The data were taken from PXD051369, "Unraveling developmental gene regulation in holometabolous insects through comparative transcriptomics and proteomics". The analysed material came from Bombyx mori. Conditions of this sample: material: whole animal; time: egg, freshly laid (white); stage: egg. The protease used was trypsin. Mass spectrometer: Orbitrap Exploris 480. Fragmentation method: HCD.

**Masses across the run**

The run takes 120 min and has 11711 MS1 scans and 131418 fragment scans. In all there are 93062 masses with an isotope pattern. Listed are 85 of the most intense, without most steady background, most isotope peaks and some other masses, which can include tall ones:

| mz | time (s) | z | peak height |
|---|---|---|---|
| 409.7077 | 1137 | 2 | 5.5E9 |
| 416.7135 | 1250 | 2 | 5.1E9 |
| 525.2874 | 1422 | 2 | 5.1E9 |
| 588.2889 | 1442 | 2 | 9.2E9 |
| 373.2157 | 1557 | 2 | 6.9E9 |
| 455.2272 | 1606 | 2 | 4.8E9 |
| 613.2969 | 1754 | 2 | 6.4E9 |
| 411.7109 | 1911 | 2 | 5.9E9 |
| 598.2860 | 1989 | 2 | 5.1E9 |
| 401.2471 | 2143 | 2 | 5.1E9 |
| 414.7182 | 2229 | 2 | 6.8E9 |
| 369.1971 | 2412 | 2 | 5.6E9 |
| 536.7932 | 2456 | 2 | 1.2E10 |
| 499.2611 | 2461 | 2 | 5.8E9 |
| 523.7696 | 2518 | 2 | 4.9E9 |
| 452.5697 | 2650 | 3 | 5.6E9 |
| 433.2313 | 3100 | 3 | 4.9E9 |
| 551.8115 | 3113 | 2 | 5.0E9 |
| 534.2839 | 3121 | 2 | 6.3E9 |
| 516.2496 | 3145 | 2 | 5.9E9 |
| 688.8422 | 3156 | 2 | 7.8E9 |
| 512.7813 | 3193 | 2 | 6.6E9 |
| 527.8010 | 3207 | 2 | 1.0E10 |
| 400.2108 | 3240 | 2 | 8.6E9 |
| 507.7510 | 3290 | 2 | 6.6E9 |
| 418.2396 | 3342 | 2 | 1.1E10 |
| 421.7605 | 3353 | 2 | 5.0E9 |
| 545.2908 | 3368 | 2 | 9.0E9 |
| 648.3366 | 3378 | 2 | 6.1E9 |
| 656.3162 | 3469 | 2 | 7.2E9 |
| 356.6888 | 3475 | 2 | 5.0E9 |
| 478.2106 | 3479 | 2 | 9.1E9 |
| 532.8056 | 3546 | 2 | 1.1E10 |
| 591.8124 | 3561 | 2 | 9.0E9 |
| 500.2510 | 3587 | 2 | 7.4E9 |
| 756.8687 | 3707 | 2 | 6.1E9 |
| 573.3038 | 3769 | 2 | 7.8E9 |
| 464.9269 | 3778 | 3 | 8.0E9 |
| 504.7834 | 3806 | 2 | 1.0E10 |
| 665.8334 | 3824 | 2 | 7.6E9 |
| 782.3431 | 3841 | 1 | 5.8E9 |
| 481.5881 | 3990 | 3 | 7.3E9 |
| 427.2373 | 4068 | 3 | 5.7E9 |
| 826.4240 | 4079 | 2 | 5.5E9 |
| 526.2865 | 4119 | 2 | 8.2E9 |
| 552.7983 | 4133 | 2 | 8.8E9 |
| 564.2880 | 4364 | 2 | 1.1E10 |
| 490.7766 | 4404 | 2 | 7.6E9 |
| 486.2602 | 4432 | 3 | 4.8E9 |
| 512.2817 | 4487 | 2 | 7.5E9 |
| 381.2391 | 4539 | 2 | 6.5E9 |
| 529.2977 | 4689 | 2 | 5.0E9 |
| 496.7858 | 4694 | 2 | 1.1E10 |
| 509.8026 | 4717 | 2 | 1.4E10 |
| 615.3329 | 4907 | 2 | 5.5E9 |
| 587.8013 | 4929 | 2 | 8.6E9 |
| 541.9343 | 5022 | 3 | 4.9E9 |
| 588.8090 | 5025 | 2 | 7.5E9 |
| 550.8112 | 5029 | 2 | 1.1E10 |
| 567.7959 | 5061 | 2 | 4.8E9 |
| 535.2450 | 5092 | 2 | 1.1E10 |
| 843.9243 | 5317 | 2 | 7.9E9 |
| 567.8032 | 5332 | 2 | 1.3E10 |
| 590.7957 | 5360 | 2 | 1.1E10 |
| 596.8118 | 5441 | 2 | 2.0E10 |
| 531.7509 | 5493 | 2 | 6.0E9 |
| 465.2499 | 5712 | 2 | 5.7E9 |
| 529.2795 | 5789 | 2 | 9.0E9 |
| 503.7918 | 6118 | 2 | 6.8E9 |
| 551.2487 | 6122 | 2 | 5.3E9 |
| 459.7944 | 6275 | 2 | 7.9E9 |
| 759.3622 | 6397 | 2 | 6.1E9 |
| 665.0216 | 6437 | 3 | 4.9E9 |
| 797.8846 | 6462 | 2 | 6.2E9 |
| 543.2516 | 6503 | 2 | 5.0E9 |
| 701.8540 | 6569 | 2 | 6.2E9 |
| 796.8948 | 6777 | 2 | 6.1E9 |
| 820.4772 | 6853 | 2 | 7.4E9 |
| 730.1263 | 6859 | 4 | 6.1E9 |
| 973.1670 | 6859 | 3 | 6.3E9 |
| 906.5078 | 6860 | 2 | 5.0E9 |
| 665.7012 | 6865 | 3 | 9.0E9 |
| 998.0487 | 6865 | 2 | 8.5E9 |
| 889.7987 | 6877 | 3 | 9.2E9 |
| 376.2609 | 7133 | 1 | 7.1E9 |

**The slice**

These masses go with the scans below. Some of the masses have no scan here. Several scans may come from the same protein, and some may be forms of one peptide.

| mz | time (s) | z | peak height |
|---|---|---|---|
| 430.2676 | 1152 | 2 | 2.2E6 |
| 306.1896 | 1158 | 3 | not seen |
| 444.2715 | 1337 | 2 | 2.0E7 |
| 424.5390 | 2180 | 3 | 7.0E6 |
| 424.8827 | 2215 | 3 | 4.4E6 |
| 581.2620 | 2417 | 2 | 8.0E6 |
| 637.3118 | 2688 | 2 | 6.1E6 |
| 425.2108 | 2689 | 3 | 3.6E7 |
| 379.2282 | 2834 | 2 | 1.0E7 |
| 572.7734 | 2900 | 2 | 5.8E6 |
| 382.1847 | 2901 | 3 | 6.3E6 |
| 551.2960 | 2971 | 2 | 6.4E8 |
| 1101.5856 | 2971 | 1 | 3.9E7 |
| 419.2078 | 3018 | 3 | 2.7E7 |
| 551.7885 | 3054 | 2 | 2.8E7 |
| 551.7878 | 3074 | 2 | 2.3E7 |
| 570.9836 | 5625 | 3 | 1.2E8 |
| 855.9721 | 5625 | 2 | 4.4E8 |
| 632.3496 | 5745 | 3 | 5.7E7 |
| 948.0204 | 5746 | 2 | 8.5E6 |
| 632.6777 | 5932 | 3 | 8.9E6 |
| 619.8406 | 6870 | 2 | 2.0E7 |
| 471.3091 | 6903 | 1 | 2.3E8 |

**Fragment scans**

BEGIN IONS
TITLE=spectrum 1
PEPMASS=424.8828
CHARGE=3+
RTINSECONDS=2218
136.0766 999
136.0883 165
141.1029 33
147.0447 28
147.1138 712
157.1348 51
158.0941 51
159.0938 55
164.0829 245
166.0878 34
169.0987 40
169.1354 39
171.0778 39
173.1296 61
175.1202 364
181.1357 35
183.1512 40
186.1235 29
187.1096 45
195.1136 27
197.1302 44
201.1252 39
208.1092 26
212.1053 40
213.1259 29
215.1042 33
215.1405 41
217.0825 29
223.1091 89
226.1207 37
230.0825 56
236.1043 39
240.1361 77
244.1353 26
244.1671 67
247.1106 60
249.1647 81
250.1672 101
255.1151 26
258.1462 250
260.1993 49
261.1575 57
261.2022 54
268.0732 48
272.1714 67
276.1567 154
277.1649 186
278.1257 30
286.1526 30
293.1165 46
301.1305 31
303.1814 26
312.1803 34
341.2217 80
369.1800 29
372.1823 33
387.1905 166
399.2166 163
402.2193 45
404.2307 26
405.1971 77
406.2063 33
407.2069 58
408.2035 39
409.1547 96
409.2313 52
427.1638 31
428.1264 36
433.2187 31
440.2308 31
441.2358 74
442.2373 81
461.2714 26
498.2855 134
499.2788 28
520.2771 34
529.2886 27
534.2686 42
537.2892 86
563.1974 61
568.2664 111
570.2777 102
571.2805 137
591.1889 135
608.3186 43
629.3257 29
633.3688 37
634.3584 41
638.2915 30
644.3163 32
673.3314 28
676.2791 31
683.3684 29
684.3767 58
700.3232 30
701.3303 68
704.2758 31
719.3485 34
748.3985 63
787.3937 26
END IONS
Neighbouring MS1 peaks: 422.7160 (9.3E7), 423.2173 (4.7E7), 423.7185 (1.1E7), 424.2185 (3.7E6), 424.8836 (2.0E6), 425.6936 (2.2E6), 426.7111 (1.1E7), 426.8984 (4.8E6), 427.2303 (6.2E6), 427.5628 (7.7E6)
Potential peptides:
1. KNGWGTMVSHR - 60%
2. anything else - 40%
Protein: Enolase (100037426, A1YQ87), if the peptide is right
Annotated peaks: y1-NH3+ at 158.0941 | Imm-W at 159.0938 | y1+ at 175.1202 | b2-NH3+ at 226.1207 | a3+ at 272.1714 | y2+ at 312.1803 | y3+ at 399.2166 | y4+ at 498.2855 | y5+ at 629.3257 | b6+ at 644.3163 | y7+ at 787.3937

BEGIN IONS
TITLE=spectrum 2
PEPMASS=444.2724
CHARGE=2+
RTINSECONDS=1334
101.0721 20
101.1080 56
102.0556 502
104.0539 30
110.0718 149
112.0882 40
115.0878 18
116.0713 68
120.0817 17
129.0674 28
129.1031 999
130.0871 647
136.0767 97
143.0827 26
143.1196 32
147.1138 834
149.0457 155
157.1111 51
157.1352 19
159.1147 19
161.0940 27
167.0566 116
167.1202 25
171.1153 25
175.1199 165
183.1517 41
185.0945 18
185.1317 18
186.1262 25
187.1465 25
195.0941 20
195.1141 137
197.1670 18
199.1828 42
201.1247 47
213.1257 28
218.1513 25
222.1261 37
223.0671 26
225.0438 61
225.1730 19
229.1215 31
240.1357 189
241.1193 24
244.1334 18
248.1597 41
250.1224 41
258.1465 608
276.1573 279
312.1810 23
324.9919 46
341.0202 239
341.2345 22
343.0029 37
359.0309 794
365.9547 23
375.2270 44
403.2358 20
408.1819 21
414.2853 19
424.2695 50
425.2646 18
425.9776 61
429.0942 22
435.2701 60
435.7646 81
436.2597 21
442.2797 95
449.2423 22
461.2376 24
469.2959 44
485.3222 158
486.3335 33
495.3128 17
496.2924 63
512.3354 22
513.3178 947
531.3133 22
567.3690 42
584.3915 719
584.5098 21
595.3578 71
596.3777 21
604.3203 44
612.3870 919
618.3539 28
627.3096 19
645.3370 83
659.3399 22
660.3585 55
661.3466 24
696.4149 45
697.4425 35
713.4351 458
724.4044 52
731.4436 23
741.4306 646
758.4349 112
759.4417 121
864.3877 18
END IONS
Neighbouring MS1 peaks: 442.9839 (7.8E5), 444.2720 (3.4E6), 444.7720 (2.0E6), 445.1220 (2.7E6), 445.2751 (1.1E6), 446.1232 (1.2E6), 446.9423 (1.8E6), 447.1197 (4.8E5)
Potential peptides:
1. RIATAVEK - 99%
Protein: Enolase (100037426, A1YQ87)
Annotated peaks: Imm-K at 101.1080 | Imm-E at 102.0556 | Imm-R-NH3 at 112.0882 | y1-H2O+ at 129.1031 | y1-NH3+ at 130.0871 | int AV-CO at 143.1196 | y1+ at 147.1138 | int IA-CO at 157.1352 | int AV at 171.1153 | int IA at 185.1317 | int VE-CO at 201.1247 | int VE at 229.1215 | b5-H2O++ at 248.1597 | y2-H2O+ at 258.1465 | y2+ at 276.1573 | b3+ at 341.2345 | y3+ at 375.2270 | a4+ at 414.2853 | b4-H2O+ at 424.2695 | precursor-H2O++ at 435.2701 | b4+ at 442.2797 | a5+ at 485.3222 | b5-NH3+ at 496.2924 | b5+ at 513.3178 | a6+ at 584.3915 | b6-NH3+ at 595.3578 | b6+ at 612.3870 | y6+ at 618.3539 | a7+ at 713.4351 | b7-NH3+ at 724.4044 | b7+ at 741.4306

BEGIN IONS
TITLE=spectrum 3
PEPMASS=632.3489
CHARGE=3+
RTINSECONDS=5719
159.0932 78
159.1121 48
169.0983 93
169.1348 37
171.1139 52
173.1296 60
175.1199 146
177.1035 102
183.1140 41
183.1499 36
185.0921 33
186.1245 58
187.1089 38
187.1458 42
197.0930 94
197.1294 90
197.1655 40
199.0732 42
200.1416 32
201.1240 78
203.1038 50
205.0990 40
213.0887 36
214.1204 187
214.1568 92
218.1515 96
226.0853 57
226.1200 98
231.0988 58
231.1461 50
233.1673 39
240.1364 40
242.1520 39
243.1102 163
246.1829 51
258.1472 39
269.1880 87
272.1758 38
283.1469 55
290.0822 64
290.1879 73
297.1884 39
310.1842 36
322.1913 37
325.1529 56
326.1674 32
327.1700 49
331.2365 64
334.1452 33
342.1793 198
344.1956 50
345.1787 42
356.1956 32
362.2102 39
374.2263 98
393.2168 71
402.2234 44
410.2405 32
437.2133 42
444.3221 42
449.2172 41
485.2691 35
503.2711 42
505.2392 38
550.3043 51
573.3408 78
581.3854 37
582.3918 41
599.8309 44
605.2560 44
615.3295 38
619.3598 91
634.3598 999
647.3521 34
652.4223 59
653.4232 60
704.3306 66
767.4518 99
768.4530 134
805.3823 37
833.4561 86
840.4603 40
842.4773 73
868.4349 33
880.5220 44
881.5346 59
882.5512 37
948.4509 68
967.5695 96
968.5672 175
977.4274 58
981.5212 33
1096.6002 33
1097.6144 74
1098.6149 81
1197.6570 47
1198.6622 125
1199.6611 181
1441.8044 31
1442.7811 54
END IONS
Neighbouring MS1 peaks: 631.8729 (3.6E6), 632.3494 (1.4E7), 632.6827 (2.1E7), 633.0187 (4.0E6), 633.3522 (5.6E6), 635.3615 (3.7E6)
Potential peptides:
1. VNQIGSVTESIDAHLLAK - 99%
Protein: Enolase (100037426, A1YQ87)
Annotated peaks: a2+ at 186.1245 | b2-NH3+ at 197.0930 | y2-H2O+ at 200.1416 | y2-NH3+ at 201.1240 | b2+ at 214.1204 | y2+ at 218.1515 | b3-NH3+ at 325.1529 | y3+ at 331.2365 | b3+ at 342.1793 | y4+ at 444.3221 | y5+ at 581.3854 | y6+ at 652.4223 | y7+ at 767.4518 | y8+ at 880.5220 | y9+ at 967.5695 | y10+ at 1096.6002 | y11+ at 1197.6570

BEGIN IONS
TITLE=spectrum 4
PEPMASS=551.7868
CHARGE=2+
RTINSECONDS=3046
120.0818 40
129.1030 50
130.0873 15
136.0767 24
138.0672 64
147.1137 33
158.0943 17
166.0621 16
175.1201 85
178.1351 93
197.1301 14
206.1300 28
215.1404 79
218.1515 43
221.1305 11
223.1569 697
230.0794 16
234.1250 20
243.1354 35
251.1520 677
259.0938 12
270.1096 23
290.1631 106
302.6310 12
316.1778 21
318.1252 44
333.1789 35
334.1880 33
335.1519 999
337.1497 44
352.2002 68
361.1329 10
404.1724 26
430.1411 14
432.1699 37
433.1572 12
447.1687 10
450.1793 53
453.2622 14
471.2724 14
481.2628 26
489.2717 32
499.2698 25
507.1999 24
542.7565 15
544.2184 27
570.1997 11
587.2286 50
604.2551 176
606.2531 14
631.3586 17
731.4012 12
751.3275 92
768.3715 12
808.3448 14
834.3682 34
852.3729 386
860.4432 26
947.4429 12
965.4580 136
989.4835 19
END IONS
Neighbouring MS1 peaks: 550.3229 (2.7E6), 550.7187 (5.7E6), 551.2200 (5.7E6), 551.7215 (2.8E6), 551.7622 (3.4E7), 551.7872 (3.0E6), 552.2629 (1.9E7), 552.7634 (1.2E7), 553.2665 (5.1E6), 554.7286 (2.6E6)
Potential peptides:
1. IEEELGVN[+0.9840]AK - 85%
2. anything else - 15%
Protein: Enolase (100037426, A1YQ87)
Annotated peaks: y1-H2O+ at 129.1030 | y1-NH3+ at 130.0873 | y1+ at 147.1137 | a2+ at 215.1404 | y2+ at 218.1515 | b2+ at 243.1354 | y3+ at 333.1789 | y5+ at 489.2717 | y7+ at 731.4012 | y8+ at 860.4432 | y9+ at 989.4835

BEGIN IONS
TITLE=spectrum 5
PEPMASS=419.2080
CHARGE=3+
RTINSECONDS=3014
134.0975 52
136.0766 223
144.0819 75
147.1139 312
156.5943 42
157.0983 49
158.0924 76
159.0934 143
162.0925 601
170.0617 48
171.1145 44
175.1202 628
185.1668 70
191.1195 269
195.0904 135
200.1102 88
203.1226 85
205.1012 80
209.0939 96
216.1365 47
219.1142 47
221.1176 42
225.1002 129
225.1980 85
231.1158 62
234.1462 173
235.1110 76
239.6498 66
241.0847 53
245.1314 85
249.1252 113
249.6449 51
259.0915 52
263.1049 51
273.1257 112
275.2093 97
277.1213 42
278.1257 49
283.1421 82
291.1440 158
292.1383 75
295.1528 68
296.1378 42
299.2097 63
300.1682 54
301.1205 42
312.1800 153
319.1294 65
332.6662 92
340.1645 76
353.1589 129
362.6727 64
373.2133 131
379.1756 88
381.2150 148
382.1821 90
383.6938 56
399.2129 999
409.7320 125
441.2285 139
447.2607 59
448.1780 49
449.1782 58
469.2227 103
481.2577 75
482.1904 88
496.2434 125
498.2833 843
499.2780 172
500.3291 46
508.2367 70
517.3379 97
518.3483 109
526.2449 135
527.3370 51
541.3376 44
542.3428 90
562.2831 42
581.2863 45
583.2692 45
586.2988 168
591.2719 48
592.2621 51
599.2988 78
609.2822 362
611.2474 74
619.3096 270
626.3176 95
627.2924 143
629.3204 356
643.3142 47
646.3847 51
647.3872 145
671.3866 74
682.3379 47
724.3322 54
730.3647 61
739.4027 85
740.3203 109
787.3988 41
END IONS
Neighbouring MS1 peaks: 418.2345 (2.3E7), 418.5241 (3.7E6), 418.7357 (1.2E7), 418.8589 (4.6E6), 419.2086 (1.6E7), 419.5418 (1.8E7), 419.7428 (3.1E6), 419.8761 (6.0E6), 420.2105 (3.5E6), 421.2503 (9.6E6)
Potential peptides:
1. KN[-17.0265]GWGTMVSHR - 75%
2. anything else - 25%
Protein: Enolase (100037426, A1YQ87), if the peptide is right
Annotated peaks: y2++ at 156.5943 | y1-NH3+ at 158.0924 | Imm-W at 159.0934 | y1+ at 175.1202 | y3++ at 200.1102 | int MV-CO at 203.1226 | b2-NH3+ at 209.0939 | int SH at 225.1002 | int MV at 231.1158 | y4++ at 249.6449 | b3+ at 283.1421 | y2-NH3+ at 295.1528 | y2+ at 312.1800 | y3-NH3+ at 382.1821 | y3+ at 399.2129 | a4+ at 441.2285 | b4+ at 469.2227 | y4-NH3+ at 481.2577 | y4+ at 498.2833 | b5-H2O+ at 508.2367 | b5+ at 526.2449 | a6+ at 599.2988 | b6-H2O+ at 609.2822 | b6+ at 627.2924 | y5+ at 629.3204 | y6+ at 730.3647 | b7-H2O+ at 740.3203 | y7+ at 787.3988

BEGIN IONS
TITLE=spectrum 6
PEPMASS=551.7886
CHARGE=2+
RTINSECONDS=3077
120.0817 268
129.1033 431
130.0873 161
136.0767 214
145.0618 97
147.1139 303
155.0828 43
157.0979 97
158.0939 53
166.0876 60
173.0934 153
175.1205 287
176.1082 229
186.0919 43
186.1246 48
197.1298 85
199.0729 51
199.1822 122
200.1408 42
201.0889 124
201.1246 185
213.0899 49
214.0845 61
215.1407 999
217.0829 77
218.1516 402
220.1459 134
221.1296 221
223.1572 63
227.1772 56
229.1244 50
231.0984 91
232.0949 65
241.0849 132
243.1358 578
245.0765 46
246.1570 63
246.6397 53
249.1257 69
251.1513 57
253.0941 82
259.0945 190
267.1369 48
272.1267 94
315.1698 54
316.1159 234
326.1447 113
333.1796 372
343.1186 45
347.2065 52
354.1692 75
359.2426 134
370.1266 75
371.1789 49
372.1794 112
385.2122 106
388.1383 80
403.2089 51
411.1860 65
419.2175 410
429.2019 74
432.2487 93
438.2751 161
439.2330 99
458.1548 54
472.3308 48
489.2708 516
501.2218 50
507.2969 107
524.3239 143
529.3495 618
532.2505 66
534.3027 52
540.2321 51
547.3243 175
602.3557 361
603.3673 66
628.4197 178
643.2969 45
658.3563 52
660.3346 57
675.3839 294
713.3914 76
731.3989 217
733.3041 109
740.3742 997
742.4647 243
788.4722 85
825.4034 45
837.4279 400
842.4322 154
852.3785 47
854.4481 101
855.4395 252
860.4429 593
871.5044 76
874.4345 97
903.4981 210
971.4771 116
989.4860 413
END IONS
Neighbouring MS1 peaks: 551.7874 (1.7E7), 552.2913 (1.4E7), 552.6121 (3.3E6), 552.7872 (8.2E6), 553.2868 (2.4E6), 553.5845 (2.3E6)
Same precursor as scan 4. Recurring here: that scan's b2+, y1+, y2+, y3+, y5+, y7+, y8+ and y9+.
Potential peptides:
1. IEEELGVN[+0.9840]AK - 99%
Protein: Enolase (100037426, A1YQ87)
Annotated peaks: y1-H2O+ at 129.1033 | y1-NH3+ at 130.0873 | y1+ at 147.1139 | y2-H2O+ at 200.1408 | y2-NH3+ at 201.1246 | a2+ at 215.1407 | y2+ at 218.1516 | b2+ at 243.1358 | int GVN[+0.9840] at 272.1267 | y3-H2O+ at 315.1698 | y3+ at 333.1796 | b3-H2O+ at 354.1692 | int EEE-H2O at 370.1266 | b3+ at 372.1794 | int LGVN[+0.9840] at 385.2122 | int EEE at 388.1383 | int EELG at 429.2019 | y4+ at 432.2487 | y5+ at 489.2708 | b4+ at 501.2218 | y6+ at 602.3557 | y7-H2O+ at 713.3914 | y7+ at 731.3989 | y8-H2O+ at 842.4322 | y8+ at 860.4429 | y9-H2O+ at 971.4771 | y9+ at 989.4860

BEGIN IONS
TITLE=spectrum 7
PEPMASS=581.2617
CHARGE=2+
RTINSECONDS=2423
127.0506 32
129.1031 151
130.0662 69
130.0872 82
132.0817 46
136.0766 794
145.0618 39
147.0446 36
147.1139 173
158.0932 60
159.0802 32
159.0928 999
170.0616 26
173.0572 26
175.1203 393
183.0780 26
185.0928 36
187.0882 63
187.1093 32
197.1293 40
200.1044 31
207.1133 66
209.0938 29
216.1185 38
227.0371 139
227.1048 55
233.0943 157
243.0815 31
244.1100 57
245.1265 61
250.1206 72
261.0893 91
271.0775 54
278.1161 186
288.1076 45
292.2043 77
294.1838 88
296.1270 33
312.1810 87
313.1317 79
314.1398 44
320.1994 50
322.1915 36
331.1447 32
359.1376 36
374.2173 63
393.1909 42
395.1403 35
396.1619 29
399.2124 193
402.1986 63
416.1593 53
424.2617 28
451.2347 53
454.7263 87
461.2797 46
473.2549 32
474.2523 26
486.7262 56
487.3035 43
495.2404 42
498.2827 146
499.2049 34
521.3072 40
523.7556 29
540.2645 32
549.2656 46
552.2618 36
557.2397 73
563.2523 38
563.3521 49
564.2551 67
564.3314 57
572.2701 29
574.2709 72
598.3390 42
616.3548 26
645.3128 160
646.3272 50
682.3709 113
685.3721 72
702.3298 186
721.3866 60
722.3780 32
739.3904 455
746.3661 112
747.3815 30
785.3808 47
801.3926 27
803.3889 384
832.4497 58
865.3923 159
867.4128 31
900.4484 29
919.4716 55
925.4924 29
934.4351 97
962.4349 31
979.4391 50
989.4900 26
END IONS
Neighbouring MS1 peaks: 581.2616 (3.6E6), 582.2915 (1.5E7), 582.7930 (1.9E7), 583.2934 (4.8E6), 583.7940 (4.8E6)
Potential peptides:
1. N[+0.9840]GWGTM[+15.9949]VSHR - 99%
Protein: Enolase (100037426, A1YQ87)
Annotated peaks: a2+ at 145.0618 | y1-NH3+ at 158.0932 | Imm-W at 159.0928 | b2+ at 173.0572 | y1+ at 175.1203 | y2+ at 312.1810 | a3+ at 331.1447 | b3+ at 359.1376 | y7-H2O++ at 393.1909 | y3+ at 399.2124 | y7++ at 402.1986 | b4+ at 416.1593 | y8-NH3++ at 486.7262 | y8++ at 495.2404 | y4+ at 498.2827 | precursor-CH4SO++ at 549.2656 | y5+ at 645.3128 | y6-CH4SO+ at 682.3709 | y7-CH4SO+ at 739.3904 | y6+ at 746.3661 | y7-H2O+ at 785.3808 | y7+ at 803.3889

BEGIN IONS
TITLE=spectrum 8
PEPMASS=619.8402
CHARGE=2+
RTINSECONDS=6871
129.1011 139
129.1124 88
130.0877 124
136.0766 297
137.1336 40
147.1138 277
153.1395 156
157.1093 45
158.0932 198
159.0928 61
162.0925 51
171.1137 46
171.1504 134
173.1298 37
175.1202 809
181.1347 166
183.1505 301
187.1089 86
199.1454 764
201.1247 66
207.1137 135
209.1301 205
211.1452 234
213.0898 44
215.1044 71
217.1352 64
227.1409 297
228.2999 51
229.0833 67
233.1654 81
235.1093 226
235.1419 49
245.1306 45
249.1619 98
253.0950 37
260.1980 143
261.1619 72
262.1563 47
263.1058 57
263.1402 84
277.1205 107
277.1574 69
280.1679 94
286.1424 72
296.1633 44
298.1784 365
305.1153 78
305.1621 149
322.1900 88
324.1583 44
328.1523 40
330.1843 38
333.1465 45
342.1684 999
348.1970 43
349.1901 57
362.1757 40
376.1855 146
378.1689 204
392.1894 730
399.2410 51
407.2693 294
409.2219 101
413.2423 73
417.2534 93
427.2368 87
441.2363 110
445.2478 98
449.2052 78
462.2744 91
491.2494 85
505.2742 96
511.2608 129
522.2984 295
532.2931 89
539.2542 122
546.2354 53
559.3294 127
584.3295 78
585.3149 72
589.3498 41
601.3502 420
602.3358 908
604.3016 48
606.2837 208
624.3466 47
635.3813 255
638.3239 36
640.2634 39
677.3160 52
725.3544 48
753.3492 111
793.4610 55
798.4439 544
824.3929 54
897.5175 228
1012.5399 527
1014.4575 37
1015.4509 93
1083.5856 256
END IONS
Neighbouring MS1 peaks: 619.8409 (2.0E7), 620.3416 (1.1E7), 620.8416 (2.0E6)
Potential peptides:
1. [+42.0106]-LADVYLDFIK - 85%
2. anything else - 15%
Protein: Enolase (100037426, A1YQ87)
Annotated peaks: y1-NH3+ at 130.0877 | Imm-Y at 136.0766 | y1+ at 147.1138 | a2+ at 199.1454 | b2-H2O+ at 209.1301 | b2+ at 227.1409 | y2+ at 260.1980 | int ADV at 286.1424 | b3-H2O+ at 324.1583 | b3+ at 342.1684 | int DVY at 378.1689 | y3+ at 407.2693 | a4+ at 413.2423 | b4+ at 441.2363 | int ADVY at 449.2052 | y4-NH3+ at 505.2742 | y4+ at 522.2984 | int YLDF at 539.2542 | b5+ at 604.3016 | y5+ at 635.3813 | y6+ at 798.4439 | y7+ at 897.5175 | y8+ at 1012.5399 | y9+ at 1083.5856

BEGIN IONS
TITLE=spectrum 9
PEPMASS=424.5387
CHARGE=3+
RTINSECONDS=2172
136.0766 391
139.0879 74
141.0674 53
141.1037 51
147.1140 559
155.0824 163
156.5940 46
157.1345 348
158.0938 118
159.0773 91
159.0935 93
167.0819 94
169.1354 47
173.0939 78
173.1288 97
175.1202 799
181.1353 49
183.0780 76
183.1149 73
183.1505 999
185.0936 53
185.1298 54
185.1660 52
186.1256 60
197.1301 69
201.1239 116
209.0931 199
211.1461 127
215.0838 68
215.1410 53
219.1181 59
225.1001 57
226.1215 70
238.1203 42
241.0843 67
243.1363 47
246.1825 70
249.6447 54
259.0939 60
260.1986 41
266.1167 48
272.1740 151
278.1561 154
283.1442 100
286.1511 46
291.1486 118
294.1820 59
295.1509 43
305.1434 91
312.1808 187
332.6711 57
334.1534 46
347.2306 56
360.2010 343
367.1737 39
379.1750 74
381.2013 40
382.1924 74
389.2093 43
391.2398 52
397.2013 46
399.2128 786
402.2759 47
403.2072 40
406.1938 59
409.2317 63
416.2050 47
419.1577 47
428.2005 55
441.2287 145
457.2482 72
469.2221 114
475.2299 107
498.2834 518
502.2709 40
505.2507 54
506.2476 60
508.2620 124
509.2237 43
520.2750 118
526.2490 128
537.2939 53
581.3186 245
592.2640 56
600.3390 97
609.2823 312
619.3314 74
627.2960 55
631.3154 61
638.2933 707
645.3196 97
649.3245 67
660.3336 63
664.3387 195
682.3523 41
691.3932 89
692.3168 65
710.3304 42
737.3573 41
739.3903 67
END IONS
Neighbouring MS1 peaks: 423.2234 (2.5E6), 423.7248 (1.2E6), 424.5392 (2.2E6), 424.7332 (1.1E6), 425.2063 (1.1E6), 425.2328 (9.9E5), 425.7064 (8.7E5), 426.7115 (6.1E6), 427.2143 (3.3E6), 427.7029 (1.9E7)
Against scan 7, the neutral mass is about 110.09 Da heavier. Shared peaks include that scan's y1+, y2+, y3+, y4+ and y5+. Shifted by that mass: scan 7's b2+ to 283.1442 (b3+ here), b3+ to 469.2221 (b4+ here), b4+ to 526.2490 (b5+ here).
Potential peptides:
1. KN[-17.0265]GWGTM[+15.9949]VSHR - 75%
2. anything else - 25%
Protein: Enolase (100037426, A1YQ87), if the peptide is right
Annotated peaks: y2++ at 156.5940 | y1-NH3+ at 158.0938 | Imm-W at 159.0935 | y1+ at 175.1202 | b2-NH3+ at 209.0931 | b2+ at 226.1215 | y4++ at 249.6447 | b3-NH3+ at 266.1167 | b3+ at 283.1442 | y2-NH3+ at 295.1509 | b6-H2O++ at 305.1434 | y2+ at 312.1808 | y3-H2O+ at 381.2013 | y3-NH3+ at 382.1924 | y3+ at 399.2128 | precursor-CH4SO+++ at 403.2072 | b8-H2O++ at 428.2005 | a4+ at 441.2287 | b4+ at 469.2221 | y4+ at 498.2834 | b5-NH3+ at 509.2237 | b5+ at 526.2490 | y5-CH4SO+ at 581.3186 | b6-H2O+ at 609.2823 | b6+ at 627.2960 | y5+ at 645.3196 | b7-CH4SO+ at 710.3304 | y7-CH4SO+ at 739.3903

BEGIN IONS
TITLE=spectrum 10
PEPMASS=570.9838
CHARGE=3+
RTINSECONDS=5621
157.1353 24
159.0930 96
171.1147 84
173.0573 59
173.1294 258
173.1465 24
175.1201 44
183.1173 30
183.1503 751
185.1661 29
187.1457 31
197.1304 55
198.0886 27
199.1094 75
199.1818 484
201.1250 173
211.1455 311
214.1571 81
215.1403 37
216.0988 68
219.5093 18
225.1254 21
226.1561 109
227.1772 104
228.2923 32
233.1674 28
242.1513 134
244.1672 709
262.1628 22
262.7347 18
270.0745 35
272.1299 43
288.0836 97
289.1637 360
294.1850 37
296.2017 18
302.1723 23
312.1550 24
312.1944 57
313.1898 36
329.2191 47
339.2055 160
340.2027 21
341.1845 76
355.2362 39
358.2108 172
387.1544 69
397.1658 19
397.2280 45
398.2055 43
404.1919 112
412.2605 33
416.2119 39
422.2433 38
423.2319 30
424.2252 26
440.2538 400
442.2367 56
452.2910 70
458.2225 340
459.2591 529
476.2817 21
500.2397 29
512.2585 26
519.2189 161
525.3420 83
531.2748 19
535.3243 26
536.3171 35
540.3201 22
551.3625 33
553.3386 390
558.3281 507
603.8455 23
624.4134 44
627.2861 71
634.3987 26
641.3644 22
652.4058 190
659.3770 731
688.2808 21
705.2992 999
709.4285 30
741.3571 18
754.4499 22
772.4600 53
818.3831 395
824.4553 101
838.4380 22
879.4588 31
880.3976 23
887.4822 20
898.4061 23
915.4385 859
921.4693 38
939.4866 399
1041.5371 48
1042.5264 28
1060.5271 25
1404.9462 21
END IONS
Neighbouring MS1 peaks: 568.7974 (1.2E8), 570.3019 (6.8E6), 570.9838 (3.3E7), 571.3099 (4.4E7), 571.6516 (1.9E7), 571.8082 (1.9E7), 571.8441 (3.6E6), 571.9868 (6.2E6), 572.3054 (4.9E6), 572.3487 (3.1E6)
Potential peptides:
1. TPIQIVGDDLTVTNPK - 99%
Protein: Enolase (100037426, A1YQ87)
Annotated peaks: a2+ at 171.1147 | b2+ at 199.1094 | y2-H2O+ at 226.1561 | y2+ at 244.1672 | int GDD at 288.0836 | b3-H2O+ at 294.1850 | int TVT at 302.1723 | b3+ at 312.1944 | int PIQ at 339.2055 | y3-H2O+ at 340.2027 | y3-NH3+ at 341.1845 | int IQI at 355.2362 | y3+ at 358.2108 | int VGDD at 387.1544 | a4+ at 412.2605 | b4-H2O+ at 422.2433 | b4+ at 440.2538 | y4-NH3+ at 442.2367 | int PIQI at 452.2910 | y4+ at 459.2591 | a5+ at 525.3420 | b5-H2O+ at 535.3243 | b5-NH3+ at 536.3171 | y5-H2O+ at 540.3201 | int PIQIV at 551.3625 | b5+ at 553.3386 | y5+ at 558.3281 | a6+ at 624.4134 | b6-H2O+ at 634.3987 | y6-H2O+ at 641.3644 | b6+ at 652.4058 | y6+ at 659.3770 | b7+ at 709.4285 | y7-H2O+ at 754.4499 | y7+ at 772.4600 | b8+ at 824.4553 | y8+ at 887.4822 | b9-H2O+ at 921.4693 | b9+ at 939.4866 | y10-H2O+ at 1041.5371
Probably co-isolated: LIPLWDDNR (2+), giving y1+ at 175.1201 | b2+ at 227.1772 | y2+ at 289.1637 | y3+ at 404.1919 | y4+ at 519.2189 | y5+ at 705.2992 | y6+ at 818.3831 | y7+ at 915.4385

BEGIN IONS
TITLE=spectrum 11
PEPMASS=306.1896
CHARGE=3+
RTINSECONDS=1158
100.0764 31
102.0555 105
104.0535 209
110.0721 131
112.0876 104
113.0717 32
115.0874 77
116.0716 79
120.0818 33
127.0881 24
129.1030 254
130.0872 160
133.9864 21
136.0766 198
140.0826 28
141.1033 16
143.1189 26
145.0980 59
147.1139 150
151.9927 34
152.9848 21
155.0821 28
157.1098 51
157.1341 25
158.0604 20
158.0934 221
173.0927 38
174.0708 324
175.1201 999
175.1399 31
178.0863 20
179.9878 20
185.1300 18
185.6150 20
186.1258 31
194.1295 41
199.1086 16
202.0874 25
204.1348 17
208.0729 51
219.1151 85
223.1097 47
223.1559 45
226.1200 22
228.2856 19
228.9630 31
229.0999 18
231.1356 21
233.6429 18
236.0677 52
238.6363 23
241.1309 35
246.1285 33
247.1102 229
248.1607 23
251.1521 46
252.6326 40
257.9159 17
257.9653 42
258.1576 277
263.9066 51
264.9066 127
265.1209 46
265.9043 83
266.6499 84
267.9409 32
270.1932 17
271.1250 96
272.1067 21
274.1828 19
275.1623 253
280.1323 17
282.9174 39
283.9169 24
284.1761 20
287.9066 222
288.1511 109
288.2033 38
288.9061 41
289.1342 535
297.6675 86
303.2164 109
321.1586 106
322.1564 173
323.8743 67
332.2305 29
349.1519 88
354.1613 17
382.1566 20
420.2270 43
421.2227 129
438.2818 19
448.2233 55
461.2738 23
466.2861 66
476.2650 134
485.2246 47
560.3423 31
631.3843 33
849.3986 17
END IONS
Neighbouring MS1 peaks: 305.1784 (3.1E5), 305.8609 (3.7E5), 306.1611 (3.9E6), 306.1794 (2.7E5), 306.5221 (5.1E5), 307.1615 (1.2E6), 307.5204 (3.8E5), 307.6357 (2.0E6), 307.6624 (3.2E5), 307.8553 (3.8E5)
Potential peptides:
1. IATAVEK[+57.0215]K - 40%
2. anything else - 60%
Protein: Enolase (100037426, A1YQ87), if the peptide is right
Annotated peaks: Imm-E at 102.0555 | y1-H2O+ at 129.1030 | y1-NH3+ at 130.0872 | y1+ at 147.1139 | a2+ at 157.1341 | b2+ at 185.1300 | y3++ at 231.1356 | y2+ at 332.2305 | y3+ at 461.2738 | y4+ at 560.3423 | y5+ at 631.3843

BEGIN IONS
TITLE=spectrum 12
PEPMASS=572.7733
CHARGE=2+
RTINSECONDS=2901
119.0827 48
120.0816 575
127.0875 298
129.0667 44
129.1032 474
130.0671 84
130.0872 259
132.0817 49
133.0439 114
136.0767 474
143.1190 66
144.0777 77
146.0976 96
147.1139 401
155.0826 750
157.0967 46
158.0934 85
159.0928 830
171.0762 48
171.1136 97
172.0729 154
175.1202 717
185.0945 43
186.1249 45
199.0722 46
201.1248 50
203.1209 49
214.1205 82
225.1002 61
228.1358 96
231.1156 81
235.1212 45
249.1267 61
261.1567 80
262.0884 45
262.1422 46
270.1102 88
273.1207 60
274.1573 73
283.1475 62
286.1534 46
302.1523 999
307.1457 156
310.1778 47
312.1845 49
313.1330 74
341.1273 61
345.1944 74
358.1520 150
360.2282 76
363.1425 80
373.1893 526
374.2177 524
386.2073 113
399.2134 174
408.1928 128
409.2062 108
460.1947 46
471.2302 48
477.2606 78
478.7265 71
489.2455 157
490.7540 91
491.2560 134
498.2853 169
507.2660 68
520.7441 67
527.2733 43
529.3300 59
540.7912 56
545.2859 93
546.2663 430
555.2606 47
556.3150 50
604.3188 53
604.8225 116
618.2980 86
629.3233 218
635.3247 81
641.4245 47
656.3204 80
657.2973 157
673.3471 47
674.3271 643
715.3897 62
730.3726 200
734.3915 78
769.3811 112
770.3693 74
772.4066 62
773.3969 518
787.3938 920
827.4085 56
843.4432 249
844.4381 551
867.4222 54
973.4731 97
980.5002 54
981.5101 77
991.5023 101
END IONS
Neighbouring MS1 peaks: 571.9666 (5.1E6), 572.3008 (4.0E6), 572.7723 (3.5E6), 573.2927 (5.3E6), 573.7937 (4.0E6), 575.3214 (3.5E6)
Relative to scan 7, the neutral mass is about 16.98 Da lighter. Recurring here: scan 7's y1+, y3+ and y4+.
Potential peptides:
1. NGWGTMVSHR - 99%
Protein: Enolase (100037426, A1YQ87)
Annotated peaks: a2+ at 144.0777 | y1-NH3+ at 158.0934 | Imm-W at 159.0928 | b2+ at 172.0729 | y1+ at 175.1202 | b3-NH3+ at 341.1273 | b3+ at 358.1520 | y3+ at 399.2134 | y8-NH3++ at 478.7265 | y4+ at 498.2853 | y5+ at 629.3233 | y6+ at 730.3726 | y7-H2O+ at 769.3811 | y7-NH3+ at 770.3693 | y7+ at 787.3938 | y8+ at 973.4731

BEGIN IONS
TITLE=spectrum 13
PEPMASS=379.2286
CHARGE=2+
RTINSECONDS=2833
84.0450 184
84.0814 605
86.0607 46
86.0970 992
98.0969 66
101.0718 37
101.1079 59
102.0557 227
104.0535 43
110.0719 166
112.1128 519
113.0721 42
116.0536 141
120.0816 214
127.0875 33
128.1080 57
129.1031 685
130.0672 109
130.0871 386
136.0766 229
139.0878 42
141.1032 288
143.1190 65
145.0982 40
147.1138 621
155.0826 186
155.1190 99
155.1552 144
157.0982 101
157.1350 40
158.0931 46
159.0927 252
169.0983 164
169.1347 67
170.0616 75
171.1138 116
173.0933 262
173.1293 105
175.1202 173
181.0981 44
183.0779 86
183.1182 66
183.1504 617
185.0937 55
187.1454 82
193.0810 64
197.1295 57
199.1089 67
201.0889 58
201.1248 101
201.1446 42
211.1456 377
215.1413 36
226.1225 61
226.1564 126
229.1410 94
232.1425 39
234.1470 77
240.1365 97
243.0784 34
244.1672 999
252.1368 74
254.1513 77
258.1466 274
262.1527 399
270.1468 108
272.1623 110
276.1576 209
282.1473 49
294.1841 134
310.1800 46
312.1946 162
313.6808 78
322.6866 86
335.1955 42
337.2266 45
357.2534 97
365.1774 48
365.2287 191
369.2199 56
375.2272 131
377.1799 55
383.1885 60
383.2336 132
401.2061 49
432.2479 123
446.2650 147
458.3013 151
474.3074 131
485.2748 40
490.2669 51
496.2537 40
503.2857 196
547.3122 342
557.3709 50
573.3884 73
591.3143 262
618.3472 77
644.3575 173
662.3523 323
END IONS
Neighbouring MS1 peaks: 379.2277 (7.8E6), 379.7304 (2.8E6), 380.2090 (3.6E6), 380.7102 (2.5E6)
Against scan 2, the neutral mass is about 130.09 Da lighter. Shared peaks include that scan's y1+, y2+, y3+ and y6+. Shifted by that mass: scan 2's b3+ to 211.1456 (b2+ here), b4+ to 312.1946 (b3+ here), b5+ to 383.2336 (b4+ here).
Potential peptides:
1. [+26.0157]-IATAVEK - 90%
Protein: Enolase (100037426, A1YQ87)
Annotated peaks: Imm-E-H2O at 84.0450 | Imm-K-NH3 at 84.0814 | Imm-L/I at 86.0970 | Imm-K at 101.1079 | Imm-E at 102.0557 | a1+ at 112.1128 | y1-H2O+ at 129.1031 | y1-NH3+ at 130.0871 | y1+ at 147.1138 | a2+ at 183.1504 | b2+ at 211.1456 | int TAV-H2O at 254.1513 | y2-H2O+ at 258.1466 | int TAV at 272.1623 | y2+ at 276.1576 | b3-H2O+ at 294.1841 | b3+ at 312.1946 | y3+ at 375.2272 | b4+ at 383.2336 | int TAVE at 401.2061 | y4+ at 446.2650 | y5+ at 547.3122 | y6+ at 618.3472

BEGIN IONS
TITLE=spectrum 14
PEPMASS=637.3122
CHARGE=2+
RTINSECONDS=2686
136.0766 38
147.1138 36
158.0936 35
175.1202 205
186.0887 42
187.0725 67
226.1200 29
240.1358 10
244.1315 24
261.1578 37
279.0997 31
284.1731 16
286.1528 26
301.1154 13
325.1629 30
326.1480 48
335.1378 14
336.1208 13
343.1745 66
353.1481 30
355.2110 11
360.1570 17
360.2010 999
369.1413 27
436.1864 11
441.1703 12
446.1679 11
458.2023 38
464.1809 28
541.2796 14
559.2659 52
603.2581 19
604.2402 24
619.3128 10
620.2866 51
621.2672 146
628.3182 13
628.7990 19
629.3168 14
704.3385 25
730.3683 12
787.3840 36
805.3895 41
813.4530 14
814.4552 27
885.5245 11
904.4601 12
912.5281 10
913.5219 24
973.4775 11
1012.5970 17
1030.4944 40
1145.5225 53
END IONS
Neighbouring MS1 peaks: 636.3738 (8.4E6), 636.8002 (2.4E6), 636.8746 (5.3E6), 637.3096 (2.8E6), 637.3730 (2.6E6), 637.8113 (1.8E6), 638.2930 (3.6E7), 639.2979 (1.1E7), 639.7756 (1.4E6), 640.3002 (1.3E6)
Compared with scan 12, the neutral mass is about 129.08 Da heavier. Recurring here: scan 12's y1+, y5+, y6+, y7+ and y8+.
Potential peptides:
1. KN[+0.9840]GWGTMVSHR - 99%
Protein: Enolase (100037426, A1YQ87)
Annotated peaks: y1-NH3+ at 158.0936 | y1+ at 175.1202 | b2-H2O+ at 226.1200 | b2+ at 244.1315 | precursor-H2O++ at 628.3182 | precursor-NH3++ at 628.7990 | y5+ at 629.3168 | y6+ at 730.3683 | y7+ at 787.3840 | y8+ at 973.4775 | y9+ at 1030.4944 | y10+ at 1145.5225

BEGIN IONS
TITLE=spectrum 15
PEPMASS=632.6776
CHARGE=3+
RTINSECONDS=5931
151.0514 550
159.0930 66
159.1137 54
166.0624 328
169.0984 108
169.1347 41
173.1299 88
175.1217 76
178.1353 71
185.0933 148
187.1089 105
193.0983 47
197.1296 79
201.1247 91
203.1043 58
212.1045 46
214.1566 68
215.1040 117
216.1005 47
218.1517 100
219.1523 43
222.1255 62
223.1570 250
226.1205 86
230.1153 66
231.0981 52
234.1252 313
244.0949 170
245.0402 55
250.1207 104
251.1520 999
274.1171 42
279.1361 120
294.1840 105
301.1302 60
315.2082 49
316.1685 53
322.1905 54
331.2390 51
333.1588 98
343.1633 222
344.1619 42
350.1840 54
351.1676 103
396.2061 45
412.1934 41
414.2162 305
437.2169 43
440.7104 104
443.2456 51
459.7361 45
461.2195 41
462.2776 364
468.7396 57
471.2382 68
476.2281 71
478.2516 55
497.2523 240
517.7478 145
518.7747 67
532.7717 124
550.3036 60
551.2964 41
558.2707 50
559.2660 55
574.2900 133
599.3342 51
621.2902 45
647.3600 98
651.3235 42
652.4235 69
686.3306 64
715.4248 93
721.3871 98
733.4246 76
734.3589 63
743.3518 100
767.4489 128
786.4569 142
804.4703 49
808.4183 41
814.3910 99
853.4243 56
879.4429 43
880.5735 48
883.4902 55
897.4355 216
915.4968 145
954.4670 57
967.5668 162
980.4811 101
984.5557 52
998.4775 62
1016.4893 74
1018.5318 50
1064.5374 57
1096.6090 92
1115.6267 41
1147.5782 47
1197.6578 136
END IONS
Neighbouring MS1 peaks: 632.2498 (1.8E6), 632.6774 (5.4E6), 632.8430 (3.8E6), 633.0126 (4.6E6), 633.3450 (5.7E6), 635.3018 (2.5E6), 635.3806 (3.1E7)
Against scan 3, this peptide measures about 0.99 Da heavier. Recurring here: scan 3's y2+, y3+, y6+, y7+, y9+, y10+ and y11+. Moved by the same mass: that scan's b2+ to 215.1040, b3+ to 343.1633.
Potential peptides:
1. VN[+0.9840]QIGSVTESIDAHLLAK - 90%
Protein: Enolase (100037426, A1YQ87)
Annotated peaks: a2+ at 187.1089 | y2-NH3+ at 201.1247 | b2+ at 215.1040 | y2+ at 218.1517 | y3+ at 331.2390 | b3+ at 343.1633 | y11++ at 599.3342 | y6+ at 652.4235 | y7+ at 767.4489 | y9+ at 967.5668 | b10-H2O+ at 998.4775 | b10+ at 1016.4893 | y10+ at 1096.6090 | y11+ at 1197.6578

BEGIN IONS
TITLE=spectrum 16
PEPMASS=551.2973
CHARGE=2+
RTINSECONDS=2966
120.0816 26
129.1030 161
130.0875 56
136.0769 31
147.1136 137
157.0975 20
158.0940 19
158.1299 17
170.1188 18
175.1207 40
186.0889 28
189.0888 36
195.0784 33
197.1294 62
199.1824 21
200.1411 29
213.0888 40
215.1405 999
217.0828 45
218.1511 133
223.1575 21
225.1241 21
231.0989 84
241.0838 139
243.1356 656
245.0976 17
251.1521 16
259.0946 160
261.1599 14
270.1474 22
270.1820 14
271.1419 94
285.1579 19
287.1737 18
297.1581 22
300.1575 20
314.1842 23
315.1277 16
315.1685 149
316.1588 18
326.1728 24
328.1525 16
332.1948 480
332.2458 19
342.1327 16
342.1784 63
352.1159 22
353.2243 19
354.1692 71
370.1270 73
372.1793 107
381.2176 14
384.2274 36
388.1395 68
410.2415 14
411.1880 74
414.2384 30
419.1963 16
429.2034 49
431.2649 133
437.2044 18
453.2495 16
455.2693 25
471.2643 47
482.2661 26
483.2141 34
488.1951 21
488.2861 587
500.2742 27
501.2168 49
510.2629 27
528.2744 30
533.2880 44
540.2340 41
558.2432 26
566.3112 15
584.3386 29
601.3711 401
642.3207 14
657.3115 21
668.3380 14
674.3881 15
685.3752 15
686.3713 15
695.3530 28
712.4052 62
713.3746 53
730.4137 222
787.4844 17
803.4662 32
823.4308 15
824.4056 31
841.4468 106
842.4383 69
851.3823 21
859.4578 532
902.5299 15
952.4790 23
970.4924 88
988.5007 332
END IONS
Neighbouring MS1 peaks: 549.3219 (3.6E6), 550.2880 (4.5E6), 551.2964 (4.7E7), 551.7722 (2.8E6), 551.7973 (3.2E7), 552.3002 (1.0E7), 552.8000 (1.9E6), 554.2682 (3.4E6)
Relative to scan 4, this peptide measures about 0.98 Da lighter. Recurring here: scan 4's b2+, y1+ and y2+. Shifted by that mass: that scan's y3+ to 332.1948, y5+ to 488.2861, y7+ to 730.4137, y8+ to 859.4578, y9+ to 988.5007.
Potential peptides:
1. IEEELGVNAK - 99%
Protein: Enolase (100037426, A1YQ87)
Annotated peaks: y1-H2O+ at 129.1030 | y1-NH3+ at 130.0875 | y1+ at 147.1136 | int GV at 157.0975 | int NA-CO at 158.0940 | int NA at 186.0889 | y2-H2O+ at 200.1411 | a2+ at 215.1405 | y2+ at 218.1511 | b2-H2O+ at 225.1241 | int EE-CO at 231.0989 | int EE-H2O at 241.0838 | b2+ at 243.1356 | int EE at 259.0946 | int LGV at 270.1820 | int GVN at 271.1419 | int VNA at 285.1579 | int ELG at 300.1575 | y3-H2O+ at 314.1842 | y3-NH3+ at 315.1685 | y3+ at 332.1948 | int GVNA at 342.1784 | b3-H2O+ at 354.1692 | int EEE-H2O at 370.1270 | b3+ at 372.1793 | int LGVN at 384.2274 | int EEE at 388.1395 | y4-NH3+ at 414.2384 | int EELG at 429.2034 | y4+ at 431.2649 | y5-NH3+ at 471.2643 | b4-H2O+ at 483.2141 | y5+ at 488.2861 | y6-NH3+ at 584.3386 | y6+ at 601.3711 | y7-H2O+ at 712.4052 | y7+ at 730.4137 | y8-H2O+ at 841.4468 | y8-NH3+ at 842.4383 | y8+ at 859.4578 | y9-H2O+ at 970.4924 | y9+ at 988.5007

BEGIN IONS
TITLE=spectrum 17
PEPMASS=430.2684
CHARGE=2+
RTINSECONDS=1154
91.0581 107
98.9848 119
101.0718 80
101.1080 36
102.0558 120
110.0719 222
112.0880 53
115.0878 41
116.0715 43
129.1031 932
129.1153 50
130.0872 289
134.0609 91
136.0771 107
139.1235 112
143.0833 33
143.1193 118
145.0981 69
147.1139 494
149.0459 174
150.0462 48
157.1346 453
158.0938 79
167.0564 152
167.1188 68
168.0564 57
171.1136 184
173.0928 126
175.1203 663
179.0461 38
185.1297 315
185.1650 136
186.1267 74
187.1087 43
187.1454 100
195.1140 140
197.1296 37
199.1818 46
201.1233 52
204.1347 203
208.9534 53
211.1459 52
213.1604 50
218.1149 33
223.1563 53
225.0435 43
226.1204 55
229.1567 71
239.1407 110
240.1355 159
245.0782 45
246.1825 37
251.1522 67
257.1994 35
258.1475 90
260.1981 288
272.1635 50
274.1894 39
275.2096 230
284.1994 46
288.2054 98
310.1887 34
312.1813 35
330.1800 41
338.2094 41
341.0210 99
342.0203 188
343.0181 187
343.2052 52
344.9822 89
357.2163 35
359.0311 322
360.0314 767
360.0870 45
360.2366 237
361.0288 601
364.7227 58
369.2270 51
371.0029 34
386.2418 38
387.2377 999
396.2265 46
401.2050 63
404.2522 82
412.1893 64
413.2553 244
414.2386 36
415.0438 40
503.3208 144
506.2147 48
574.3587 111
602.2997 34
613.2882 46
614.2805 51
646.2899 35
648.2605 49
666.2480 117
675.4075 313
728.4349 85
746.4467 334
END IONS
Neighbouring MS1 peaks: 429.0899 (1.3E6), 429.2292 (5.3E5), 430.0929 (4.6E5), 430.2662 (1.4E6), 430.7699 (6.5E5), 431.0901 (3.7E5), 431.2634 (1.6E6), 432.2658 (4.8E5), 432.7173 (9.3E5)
Potential peptides:
1. IATAVEKK - 99%
Protein: Enolase (100037426, A1YQ87)
Annotated peaks: Imm-K at 101.1080 | Imm-E at 102.0558 | y1-H2O+ at 129.1031 | y1-NH3+ at 130.0872 | y1+ at 147.1139 | a2+ at 157.1346 | b2-H2O+ at 167.1188 | b2+ at 185.1297 | y2-H2O+ at 257.1994 | int TAV at 272.1635 | y2+ at 275.2096 | y6++ at 338.2094 | b4+ at 357.2163 | y7-H2O++ at 364.7227 | y3-H2O+ at 386.2418 | int TAVE at 401.2050 | y3+ at 404.2522 | y4+ at 503.3208 | y5+ at 574.3587 | y6+ at 675.4075 | y7-H2O+ at 728.4349 | y7+ at 746.4467

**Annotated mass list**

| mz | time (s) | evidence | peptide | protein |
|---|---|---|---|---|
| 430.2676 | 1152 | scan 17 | IATAVEKK | Enolase (A1YQ87) |
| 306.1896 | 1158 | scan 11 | IATAVEK[+57.0215]K (only a guess) | Enolase (A1YQ87), if the peptide is right |
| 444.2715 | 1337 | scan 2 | RIATAVEK | Enolase (A1YQ87) |
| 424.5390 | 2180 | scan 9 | KN[-17.0265]GWGTM[+15.9949]VSHR (uncertain) | Enolase (A1YQ87), if the peptide is right |
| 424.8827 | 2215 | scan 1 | KNGWGTMVSHR (uncertain) | Enolase (A1YQ87), if the peptide is right |
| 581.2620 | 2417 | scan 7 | N[+0.9840]GWGTM[+15.9949]VSHR | Enolase (A1YQ87) |
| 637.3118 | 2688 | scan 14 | KN[+0.9840]GWGTMVSHR | Enolase (A1YQ87) |
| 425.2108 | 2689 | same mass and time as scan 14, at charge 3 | KN[+0.9840]GWGTMVSHR | Enolase (A1YQ87) |
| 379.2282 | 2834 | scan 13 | [+26.0157]-IATAVEK | Enolase (A1YQ87) |
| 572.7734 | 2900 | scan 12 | NGWGTMVSHR | Enolase (A1YQ87) |
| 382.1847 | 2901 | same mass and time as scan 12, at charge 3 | NGWGTMVSHR | Enolase (A1YQ87) |
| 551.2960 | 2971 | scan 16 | IEEELGVNAK | Enolase (A1YQ87) |
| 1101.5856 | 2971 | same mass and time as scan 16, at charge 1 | IEEELGVNAK | Enolase (A1YQ87) |
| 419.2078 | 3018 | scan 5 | KN[-17.0265]GWGTMVSHR (uncertain) | Enolase (A1YQ87), if the peptide is right |
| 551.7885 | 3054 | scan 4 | IEEELGVN[+0.9840]AK | Enolase (A1YQ87) |
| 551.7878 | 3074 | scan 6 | IEEELGVN[+0.9840]AK | Enolase (A1YQ87) |
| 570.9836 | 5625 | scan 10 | TPIQIVGDDLTVTNPK | Enolase (A1YQ87) |
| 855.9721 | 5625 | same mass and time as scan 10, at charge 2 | TPIQIVGDDLTVTNPK | Enolase (A1YQ87) |
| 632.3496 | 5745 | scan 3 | VNQIGSVTESIDAHLLAK | Enolase (A1YQ87) |
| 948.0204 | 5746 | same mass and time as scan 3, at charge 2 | VNQIGSVTESIDAHLLAK | Enolase (A1YQ87) |
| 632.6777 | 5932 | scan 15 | VN[+0.9840]QIGSVTESIDAHLLAK | Enolase (A1YQ87) |
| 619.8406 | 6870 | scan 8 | [+42.0106]-LADVYLDFIK | Enolase (A1YQ87) |
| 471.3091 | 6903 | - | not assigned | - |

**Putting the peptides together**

- Scans 2, 3, 4, 6, 7, 8, 10, 12, 13, 14, 15, 16 and 17: 9 peptides of Enolase (100037426, A1YQ87). These scans cover residues 277-286, 312-336, 345-373 and 414-423 of its 433 residues. Scans 1, 5, 9 and 11 may belong here too.